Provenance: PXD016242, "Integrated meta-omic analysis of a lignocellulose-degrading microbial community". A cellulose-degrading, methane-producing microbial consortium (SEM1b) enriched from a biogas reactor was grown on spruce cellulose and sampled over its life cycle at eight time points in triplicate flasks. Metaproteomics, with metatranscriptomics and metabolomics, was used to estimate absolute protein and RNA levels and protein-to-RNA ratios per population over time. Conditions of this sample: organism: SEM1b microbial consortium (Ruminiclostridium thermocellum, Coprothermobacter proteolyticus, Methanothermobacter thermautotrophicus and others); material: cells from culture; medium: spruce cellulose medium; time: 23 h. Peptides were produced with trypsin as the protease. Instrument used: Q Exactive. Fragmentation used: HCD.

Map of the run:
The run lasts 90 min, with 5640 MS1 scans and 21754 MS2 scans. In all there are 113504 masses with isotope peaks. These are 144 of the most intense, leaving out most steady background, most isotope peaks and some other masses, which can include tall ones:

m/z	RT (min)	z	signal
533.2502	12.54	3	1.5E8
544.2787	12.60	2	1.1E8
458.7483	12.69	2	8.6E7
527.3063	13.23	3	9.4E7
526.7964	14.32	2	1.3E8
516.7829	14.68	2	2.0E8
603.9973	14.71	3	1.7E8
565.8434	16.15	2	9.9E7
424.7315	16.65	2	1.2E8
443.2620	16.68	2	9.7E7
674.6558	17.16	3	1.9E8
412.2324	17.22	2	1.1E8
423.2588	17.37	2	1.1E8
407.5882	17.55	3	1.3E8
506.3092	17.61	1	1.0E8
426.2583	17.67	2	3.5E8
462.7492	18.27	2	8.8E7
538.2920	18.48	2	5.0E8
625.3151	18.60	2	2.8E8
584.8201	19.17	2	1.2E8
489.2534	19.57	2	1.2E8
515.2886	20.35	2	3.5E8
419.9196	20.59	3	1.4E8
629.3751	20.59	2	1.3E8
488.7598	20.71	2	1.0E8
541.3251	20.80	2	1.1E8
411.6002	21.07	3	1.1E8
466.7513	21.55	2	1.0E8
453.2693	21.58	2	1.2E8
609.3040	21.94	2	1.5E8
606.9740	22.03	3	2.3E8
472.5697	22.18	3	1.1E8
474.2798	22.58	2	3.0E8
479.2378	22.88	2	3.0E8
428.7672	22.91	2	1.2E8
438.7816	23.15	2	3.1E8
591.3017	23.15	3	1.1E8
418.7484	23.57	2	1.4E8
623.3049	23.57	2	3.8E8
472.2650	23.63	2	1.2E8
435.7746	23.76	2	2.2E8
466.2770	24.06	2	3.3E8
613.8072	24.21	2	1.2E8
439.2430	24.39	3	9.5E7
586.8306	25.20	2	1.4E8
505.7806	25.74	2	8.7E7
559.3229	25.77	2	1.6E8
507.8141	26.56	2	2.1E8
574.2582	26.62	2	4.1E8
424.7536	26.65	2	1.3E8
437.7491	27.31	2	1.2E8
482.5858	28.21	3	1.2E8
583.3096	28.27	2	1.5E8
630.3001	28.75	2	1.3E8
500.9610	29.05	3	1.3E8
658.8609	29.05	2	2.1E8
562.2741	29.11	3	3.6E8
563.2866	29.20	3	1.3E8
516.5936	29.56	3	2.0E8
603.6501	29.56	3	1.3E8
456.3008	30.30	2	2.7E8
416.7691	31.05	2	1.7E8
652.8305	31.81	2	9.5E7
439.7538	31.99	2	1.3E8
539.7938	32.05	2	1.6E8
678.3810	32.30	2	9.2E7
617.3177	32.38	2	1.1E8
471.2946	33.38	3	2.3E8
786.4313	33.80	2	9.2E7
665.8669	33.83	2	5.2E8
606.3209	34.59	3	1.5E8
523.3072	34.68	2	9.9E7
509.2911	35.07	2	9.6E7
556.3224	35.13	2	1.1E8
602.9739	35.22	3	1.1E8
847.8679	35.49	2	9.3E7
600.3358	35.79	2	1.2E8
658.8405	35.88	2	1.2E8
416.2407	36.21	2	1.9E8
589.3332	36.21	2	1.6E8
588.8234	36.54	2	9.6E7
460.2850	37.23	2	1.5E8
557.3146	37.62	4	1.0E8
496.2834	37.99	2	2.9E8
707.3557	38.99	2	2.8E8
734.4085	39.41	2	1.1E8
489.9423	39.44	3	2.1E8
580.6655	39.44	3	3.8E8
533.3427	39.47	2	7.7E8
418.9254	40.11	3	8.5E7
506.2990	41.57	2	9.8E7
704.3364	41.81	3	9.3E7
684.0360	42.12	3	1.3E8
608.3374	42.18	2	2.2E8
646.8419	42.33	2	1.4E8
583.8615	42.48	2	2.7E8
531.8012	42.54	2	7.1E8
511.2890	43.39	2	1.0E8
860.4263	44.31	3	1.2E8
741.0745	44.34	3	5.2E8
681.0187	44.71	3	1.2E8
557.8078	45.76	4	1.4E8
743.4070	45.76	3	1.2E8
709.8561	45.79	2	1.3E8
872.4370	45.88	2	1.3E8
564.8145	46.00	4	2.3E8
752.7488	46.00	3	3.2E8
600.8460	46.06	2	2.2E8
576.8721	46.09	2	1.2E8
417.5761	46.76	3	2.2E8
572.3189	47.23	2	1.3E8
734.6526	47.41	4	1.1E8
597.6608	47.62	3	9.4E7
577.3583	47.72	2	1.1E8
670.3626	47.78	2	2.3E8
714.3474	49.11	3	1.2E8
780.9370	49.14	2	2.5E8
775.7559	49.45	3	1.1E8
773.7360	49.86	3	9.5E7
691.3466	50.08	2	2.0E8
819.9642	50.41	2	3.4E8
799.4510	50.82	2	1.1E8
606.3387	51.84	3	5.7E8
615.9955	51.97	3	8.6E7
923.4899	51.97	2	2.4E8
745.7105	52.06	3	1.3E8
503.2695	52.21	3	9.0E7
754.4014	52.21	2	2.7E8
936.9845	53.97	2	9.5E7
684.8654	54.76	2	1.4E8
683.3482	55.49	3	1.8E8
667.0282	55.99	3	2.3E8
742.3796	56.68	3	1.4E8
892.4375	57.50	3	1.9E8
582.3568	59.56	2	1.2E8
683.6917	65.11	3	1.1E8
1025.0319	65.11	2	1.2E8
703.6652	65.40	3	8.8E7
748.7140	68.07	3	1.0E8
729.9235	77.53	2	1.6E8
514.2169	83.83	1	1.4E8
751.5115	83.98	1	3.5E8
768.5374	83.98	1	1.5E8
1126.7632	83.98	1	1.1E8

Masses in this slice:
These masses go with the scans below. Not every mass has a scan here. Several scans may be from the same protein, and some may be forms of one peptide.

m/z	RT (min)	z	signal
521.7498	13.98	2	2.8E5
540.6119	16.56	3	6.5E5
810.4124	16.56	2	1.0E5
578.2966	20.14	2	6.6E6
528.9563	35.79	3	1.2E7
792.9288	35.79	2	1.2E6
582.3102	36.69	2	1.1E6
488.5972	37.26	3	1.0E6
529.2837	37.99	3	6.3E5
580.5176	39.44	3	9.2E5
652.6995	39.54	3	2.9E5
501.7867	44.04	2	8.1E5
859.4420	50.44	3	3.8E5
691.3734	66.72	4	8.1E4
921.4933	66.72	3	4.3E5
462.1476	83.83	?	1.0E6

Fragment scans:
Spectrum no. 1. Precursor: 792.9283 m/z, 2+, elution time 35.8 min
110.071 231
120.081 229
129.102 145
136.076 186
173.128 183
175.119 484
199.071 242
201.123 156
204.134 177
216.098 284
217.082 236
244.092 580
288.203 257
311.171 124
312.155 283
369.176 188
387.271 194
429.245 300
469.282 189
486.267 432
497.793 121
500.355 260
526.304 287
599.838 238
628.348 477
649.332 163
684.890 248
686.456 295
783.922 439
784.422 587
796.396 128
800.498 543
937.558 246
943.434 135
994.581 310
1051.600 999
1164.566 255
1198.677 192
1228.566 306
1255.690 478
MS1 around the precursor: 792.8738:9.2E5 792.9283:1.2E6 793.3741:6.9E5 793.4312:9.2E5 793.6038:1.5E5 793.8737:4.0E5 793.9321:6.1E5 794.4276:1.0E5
What each peak is: imm(H) 110.071, imm(F) 120.081, int. SL-CO 173.128, y1 175.119, b2-H2O 199.071, int. SL 201.123, b2 217.082, y2 288.203, b3-H2O 312.155, b4-H2O 369.176, y3 387.271, y8++ 469.282, y9++ 497.793, y4 500.355, y10++ 526.304, y11++ 599.838, y12++ 628.348, b13++ 649.332, y13++ 684.890, y6 686.456, p-H2O++ 783.922, p-NH3++ 784.422, y7 800.498, y8 937.558, y9 994.581, y10 1051.600, y11 1198.677, y12 1255.690
Putative peptide: ESLGFGGHNSVLVLR 0.99
Protein: 3-oxoacyl-[acyl-carrier-protein] synthase 2 (fabF, B5Y774, Coprothermobacter proteolyticus)
Probable co-eluting peptide: GDAIGEVM[Oxidation]FYGPGAGK, 2+, precursor 792.87. Ions: y2 204.134, b3 244.092, y5 429.245, y6 486.267, y8 796.396, y9 943.434, y12 1228.566

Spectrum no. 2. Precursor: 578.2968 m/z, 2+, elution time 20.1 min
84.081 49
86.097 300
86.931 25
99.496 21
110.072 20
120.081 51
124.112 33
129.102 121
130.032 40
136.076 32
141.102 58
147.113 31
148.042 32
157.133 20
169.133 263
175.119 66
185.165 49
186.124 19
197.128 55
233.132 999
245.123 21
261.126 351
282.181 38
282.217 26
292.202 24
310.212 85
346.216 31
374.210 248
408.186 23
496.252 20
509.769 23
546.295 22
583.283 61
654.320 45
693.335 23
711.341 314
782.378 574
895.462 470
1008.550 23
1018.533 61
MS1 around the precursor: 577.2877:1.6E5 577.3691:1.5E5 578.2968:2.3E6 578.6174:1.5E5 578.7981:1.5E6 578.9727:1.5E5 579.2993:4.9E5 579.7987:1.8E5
What each peak is: imm(L/I) 86.097, imm(Y) 136.076, y1 175.119, b2-CH4SO 197.128, a2 233.132, y2-NH3 245.123, b2 261.126, b3-CH4SO 310.212, a3 346.216, b3 374.210, y3-NH3 408.186, y4 496.252, p-CH4SO++ 546.295, y5 583.283, y6 654.320, y7-H2O 693.335, y7 711.341, y8 782.378, y9 895.462, y10 1008.550
Putative peptide: M[Oxidation]IIAGASAYSR 0.99
Protein: Serine hydroxymethyltransferase (glyA, L7VM08, Thermoclostridium stercorarium)

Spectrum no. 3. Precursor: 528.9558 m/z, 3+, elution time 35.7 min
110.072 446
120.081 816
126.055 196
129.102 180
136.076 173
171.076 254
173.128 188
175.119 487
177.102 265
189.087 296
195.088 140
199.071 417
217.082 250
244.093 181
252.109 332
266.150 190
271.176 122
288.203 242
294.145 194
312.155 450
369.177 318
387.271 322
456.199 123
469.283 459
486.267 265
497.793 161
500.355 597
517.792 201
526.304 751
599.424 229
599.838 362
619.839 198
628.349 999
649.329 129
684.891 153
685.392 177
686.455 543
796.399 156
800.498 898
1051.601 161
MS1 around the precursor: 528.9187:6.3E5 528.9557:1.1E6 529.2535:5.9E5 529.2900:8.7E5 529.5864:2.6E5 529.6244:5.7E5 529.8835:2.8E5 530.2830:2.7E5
Same neutral mass as scan 1, at another charge and at about the same time. Recurring here: scan 1's y7, y8++, y9++, y10, y10++, y11++, y12++ and y13++.
What each peak is: imm(H) 110.072, imm(F) 120.081, y1 175.119, a2 189.087, int. GH 195.088, b2-H2O 199.071, b2 217.082, int. HN 252.109, y2-NH3 271.176, y2 288.203, b3-H2O 312.155, b4-H2O 369.177, y3 387.271, y8++ 469.283, y9++ 497.793, y4 500.355, y10-NH3++ 517.792, y10++ 526.304, y5 599.424, y11++ 599.838, y12-NH3++ 619.839, y12++ 628.349, b13++ 649.329, y13++ 684.891, y13++ isotope 685.392, y6 686.455, y7 800.498, y10 1051.601
Putative peptide: ESLGFGGHNSVLVLR 0.99
Protein: 3-oxoacyl-[acyl-carrier-protein] synthase 2 (fabF, B5Y774, Coprothermobacter proteolyticus)

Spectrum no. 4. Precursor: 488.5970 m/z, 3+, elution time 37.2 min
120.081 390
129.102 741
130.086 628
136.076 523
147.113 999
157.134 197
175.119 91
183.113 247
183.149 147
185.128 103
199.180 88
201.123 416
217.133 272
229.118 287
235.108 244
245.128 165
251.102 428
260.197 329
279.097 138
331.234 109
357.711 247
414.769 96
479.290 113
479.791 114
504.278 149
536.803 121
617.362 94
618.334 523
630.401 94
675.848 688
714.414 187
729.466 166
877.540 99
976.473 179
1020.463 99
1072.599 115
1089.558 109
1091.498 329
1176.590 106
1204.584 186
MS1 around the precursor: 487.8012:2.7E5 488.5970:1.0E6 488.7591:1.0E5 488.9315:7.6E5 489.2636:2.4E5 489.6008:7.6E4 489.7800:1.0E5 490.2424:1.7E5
What each peak is: y1-H2O 129.102, y1-NH3 130.086, imm(Y) 136.076, y1 147.113, int. LA-CO 157.134, int. LA 185.128, a2 201.123, b2 229.118, int. DY-CO 251.102, y2 260.197, int. DY 279.097, y3 331.234, y7++ 414.769, y8++ 479.290, y8++ isotope 479.791, y9++ 536.803, y10++ 618.334, y11++ 675.848, y6 729.466, b8 1020.463, y9 1072.599, a10 1176.590, b10 1204.584
Putative peptide: IDYDEVRELALK 0.99
Protein: Serine hydroxymethyltransferase (glyA, L7VM08, Thermoclostridium stercorarium)

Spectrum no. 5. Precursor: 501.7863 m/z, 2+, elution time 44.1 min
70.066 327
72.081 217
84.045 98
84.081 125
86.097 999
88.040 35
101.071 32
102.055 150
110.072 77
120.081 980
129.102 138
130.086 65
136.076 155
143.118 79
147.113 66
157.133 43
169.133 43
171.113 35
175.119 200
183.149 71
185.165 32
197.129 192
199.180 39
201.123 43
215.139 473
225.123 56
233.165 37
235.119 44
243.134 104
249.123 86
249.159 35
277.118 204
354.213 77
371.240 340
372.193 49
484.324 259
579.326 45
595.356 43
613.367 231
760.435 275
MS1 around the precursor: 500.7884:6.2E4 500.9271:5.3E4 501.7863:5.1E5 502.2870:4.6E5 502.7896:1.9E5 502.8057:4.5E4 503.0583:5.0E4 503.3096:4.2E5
What each peak is: imm(P) 70.066, imm(V) 72.081, imm(E-H2O) 84.045, imm(L/I) 86.097, a1 102.055, imm(F) 120.081, int. PV-CO 169.133, y1 175.119, int. PV 197.129, a2 215.139, b2-H2O 225.123, b2 243.134, int. FE-CO 249.123, int. FE 277.118, y3-NH3 354.213, y3 371.240, b3-H2O 372.193, y4 484.324, y5-H2O 595.356, y5 613.367, y6 760.435
Putative peptide: ELFELPVR 0.99
Protein: V-type ATP synthase alpha chain (atpA, A3DHP0, Acetivibrio thermocellus)

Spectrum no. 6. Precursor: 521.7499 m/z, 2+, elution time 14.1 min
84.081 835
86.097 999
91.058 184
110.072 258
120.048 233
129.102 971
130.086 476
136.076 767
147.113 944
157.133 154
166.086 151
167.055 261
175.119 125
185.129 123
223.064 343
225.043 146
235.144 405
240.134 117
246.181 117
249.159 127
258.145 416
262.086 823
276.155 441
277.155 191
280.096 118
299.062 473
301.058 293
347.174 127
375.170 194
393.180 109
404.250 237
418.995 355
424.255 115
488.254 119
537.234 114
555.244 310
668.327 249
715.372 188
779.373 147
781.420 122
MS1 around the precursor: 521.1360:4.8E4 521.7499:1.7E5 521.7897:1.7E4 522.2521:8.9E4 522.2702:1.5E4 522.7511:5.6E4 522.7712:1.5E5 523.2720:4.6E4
What each peak is: imm(K-NH3) 84.081, imm(L/I) 86.097, y1-H2O 129.102, y1-NH3 130.086, y1 147.113, y2-H2O 258.145, b3 262.086, y2 276.155, int. C[Trioxidation]K 280.096, a4 347.174, b4 375.170, int. LC[Trioxidation]K 393.180, y3 404.250, b5-CH4SO 424.255, b5 488.254, y4-H2O 537.234, y4 555.244, y5 668.327, y6 781.420
Putative peptide: GGM[Oxidation]ILC[Trioxidation]KEK 0.90
Protein: Serine hydroxymethyltransferase (glyA, L7VM08, Thermoclostridium stercorarium)

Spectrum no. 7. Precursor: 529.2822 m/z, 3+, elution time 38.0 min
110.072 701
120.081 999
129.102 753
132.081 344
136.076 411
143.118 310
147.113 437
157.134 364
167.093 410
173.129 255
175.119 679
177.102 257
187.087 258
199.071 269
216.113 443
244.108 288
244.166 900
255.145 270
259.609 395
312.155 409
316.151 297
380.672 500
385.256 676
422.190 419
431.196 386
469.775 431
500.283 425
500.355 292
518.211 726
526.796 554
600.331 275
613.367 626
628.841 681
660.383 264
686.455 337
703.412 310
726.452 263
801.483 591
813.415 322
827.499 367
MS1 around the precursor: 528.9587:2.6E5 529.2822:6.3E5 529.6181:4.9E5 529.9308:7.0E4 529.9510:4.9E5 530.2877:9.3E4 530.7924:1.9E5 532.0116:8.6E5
Relative to scan 3, the neutral mass is about 0.98 Da heavier. Shared peaks include scan 3's y1, y4 and y6. Moved by the same mass, divided by the ion's charge: that scan's y7 to 801.483, y8++ to 469.775, y10++ to 526.796, y11++ to 600.331, y12++ to 628.841.
What each peak is: imm(H) 110.072, imm(F) 120.081, y1 175.119, b2-H2O 199.071, b3-H2O 312.155, y8++ 469.775, y4 500.355, y10++ 526.796, y11++ 600.331, y12++ 628.841, y6 686.455, y7 801.483
Putative peptide: ESLGFGGHN[Deamidated]SVLVLR 0.99
Protein: 3-oxoacyl-[acyl-carrier-protein] synthase 2 (fabF, B5Y774, Coprothermobacter proteolyticus)

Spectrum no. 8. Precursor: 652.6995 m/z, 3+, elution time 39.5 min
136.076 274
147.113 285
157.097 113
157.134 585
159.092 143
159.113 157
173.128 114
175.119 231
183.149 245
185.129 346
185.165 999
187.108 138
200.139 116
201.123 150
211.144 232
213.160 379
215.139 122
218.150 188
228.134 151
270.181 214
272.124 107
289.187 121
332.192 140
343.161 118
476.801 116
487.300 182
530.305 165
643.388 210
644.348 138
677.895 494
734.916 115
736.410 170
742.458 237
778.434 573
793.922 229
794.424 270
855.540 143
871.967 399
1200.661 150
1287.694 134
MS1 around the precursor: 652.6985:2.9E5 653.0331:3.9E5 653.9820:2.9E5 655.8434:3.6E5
What each peak is: y1 147.113, a2 185.165, y2-H2O 200.139, y2-NH3 201.123, b2 213.160, y2 218.150, b3 270.181, int. GVD 272.124, y3 289.187, int. GVDA 343.161, y12++ 644.348, y14++ 736.410, y15++ 793.922, y15++ isotope 794.424, y17++ 871.967, y11 1200.661, y12 1287.694
Putative peptide: LVGVDALSPSDRLTLEAAK at M+1 0.99
Protein: V-type ATP synthase alpha chain (atpA, A3DHP0, Acetivibrio thermocellus)

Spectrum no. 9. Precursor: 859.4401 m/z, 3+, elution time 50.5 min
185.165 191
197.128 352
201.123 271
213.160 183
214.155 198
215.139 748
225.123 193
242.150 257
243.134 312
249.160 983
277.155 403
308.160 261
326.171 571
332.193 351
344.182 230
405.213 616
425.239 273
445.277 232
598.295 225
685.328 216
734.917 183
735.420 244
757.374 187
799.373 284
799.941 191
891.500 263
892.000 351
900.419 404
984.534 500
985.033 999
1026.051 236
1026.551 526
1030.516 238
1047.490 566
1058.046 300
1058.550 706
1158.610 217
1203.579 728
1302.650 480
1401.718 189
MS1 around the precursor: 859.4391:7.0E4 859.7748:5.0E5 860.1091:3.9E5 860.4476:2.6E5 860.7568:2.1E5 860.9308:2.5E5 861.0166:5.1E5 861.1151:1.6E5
What each peak is: a2 249.160, b2 277.155, b3 405.213, y4 598.295, y5 685.328, y6 799.373, y7 900.419, b9 1047.490, y10 1203.579, y11 1302.650, y12 1401.718
Putative peptide: YIQIGIEDDKVVGVFTNSPYYR 0.90
Protein: Copper amine oxidase-like domain-containing protein (Cthe_0779, A3DDI5, Acetivibrio thermocellus)

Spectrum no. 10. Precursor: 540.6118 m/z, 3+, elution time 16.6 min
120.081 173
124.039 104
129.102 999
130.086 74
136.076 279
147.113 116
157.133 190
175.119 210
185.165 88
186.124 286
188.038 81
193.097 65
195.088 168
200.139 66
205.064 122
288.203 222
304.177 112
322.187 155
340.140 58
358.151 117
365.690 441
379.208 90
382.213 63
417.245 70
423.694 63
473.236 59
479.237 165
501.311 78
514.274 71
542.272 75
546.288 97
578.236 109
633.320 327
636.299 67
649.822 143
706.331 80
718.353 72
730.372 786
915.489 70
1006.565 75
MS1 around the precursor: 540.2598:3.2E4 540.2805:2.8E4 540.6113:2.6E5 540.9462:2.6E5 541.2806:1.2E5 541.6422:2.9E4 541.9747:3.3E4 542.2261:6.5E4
What each peak is: imm(Y) 136.076, a2 157.133, y1 175.119, int. GK 186.124, int. HG 195.088, y2 288.203, b3-H2O 304.177, b3 322.187, int. HGY 358.151, y6++ 365.690, b4 379.208, y3 417.245, y12+++ 479.237, a5 514.274, b5 542.272, y4 546.288, y5 633.320, y11++ 649.822, y12++ 718.353, y6 730.372, y8 915.489
Putative peptide: ALHGYYGKPSEELR 0.99
Protein: Copper amine oxidase-like domain-containing protein (Cthe_0779, A3DDI5, Acetivibrio thermocellus)

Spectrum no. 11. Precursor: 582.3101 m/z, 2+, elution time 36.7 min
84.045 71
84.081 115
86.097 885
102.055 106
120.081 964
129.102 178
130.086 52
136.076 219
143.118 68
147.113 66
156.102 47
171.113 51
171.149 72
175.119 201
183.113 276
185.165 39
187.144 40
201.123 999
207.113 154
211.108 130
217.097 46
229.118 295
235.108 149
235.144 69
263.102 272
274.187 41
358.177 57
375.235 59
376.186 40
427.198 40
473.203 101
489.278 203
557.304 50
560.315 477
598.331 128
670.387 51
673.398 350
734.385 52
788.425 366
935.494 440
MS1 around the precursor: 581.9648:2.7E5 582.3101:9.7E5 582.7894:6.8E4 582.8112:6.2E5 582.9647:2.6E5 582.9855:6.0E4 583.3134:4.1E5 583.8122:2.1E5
What each peak is: imm(E-H2O) 84.045, imm(L/I) 86.097, a1 102.055, imm(F) 120.081, y1 175.119, a2 201.123, b2-H2O 211.108, b2 229.118, int. FD-CO 235.108, int. FD 263.102, y2 274.187, b3-H2O 358.177, y3 375.235, b3 376.186, b4-H2O 473.203, y4 489.278, y5 560.315, y6 673.398, y7 788.425, y8 935.494
Putative peptide: EVFDLANTVR 0.99
Protein: Copper amine oxidase-like domain-containing protein (Cthe_0779, A3DDI5, Acetivibrio thermocellus)

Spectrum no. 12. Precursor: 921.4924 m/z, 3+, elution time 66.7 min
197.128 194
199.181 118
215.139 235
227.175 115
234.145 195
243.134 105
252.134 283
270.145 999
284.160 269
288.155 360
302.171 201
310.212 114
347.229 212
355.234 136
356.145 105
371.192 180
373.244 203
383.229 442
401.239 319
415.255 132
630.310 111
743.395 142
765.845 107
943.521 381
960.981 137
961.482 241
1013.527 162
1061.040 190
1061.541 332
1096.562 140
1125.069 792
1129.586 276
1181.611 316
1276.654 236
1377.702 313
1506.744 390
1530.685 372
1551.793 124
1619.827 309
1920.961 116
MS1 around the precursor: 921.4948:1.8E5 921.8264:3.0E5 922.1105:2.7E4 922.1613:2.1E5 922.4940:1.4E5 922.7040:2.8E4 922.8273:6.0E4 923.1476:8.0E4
What each peak is: int. TL-H2O 197.128, int. LI-CO 199.181, int. TL 215.139, int. LI 227.175, y2 234.145, int. IE 243.134, b3-H2O 270.145, int. STL-H2O 284.160, b3 288.155, int. STL 302.171, y3 347.229, int. LIGA 355.234, a4 373.244, b4-H2O 383.229, b4 401.239, int. STLI 415.255, y8 943.521, y17++ 960.981, y17++ isotope 961.482, y19++ 1061.040, y19++ isotope 1061.541, y20++ 1096.562, y21++ 1125.069, y10 1129.586, y22++ 1181.611, y11 1276.654, y12 1377.702, y13 1506.744, y14 1619.827, y17 1920.961
Putative peptide: VSTLIGASLSDVIETFGEPDRIDLSK 0.99
Protein: Copper amine oxidase-like domain-containing protein (Cthe_0779, A3DDI5, Acetivibrio thermocellus)

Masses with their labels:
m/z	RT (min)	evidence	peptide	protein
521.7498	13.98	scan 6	GGM[Oxidation]ILC[Trioxidation]KEK	glyA
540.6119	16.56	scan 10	ALHGYYGKPSEELR	Copper amine oxidase-like domain-containing protein (A3DDI5)
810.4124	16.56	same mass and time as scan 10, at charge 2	ALHGYYGKPSEELR	Copper amine oxidase-like domain-containing protein (A3DDI5)
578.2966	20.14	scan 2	M[Oxidation]IIAGASAYSR	glyA
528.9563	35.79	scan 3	ESLGFGGHNSVLVLR	fabF
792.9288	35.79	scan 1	ESLGFGGHNSVLVLR	fabF
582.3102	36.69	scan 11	EVFDLANTVR	Copper amine oxidase-like domain-containing protein (A3DDI5)
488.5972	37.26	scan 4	IDYDEVRELALK	glyA
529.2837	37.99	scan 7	ESLGFGGHN[Deamidated]SVLVLR	fabF
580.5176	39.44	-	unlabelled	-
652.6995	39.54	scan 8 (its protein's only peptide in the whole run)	LVGVDALSPSDRLTLEAAK at M+1	atpA (rests on one peptide)
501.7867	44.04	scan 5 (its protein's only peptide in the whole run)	ELFELPVR	atpA (rests on one peptide)
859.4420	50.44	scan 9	YIQIGIEDDKVVGVFTNSPYYR	Copper amine oxidase-like domain-containing protein (A3DDI5)
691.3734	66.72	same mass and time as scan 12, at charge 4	VSTLIGASLSDVIETFGEPDRIDLSK	Copper amine oxidase-like domain-containing protein (A3DDI5)
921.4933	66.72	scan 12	VSTLIGASLSDVIETFGEPDRIDLSK	Copper amine oxidase-like domain-containing protein (A3DDI5)
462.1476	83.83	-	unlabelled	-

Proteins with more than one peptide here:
- Scans 2, 4 and 6: 3 peptides of Serine hydroxymethyltransferase (glyA, L7VM08, Thermoclostridium stercorarium). These scans cover residues 152-163, 168-178 and 235-243 of its 411 residues.
- Scans 5 and 8: 2 peptides of V-type ATP synthase alpha chain (atpA, A3DHP0, Acetivibrio thermocellus). These scans cover residues 476-494 and 544-551 of its 589 residues.
- Scans 9, 10, 11 and 12: 4 peptides of Copper amine oxidase-like domain-containing protein (Cthe_0779, A3DDI5, Acetivibrio thermocellus). These scans cover residues 166-191, 206-227, 303-316 and 322-331 of its 450 residues.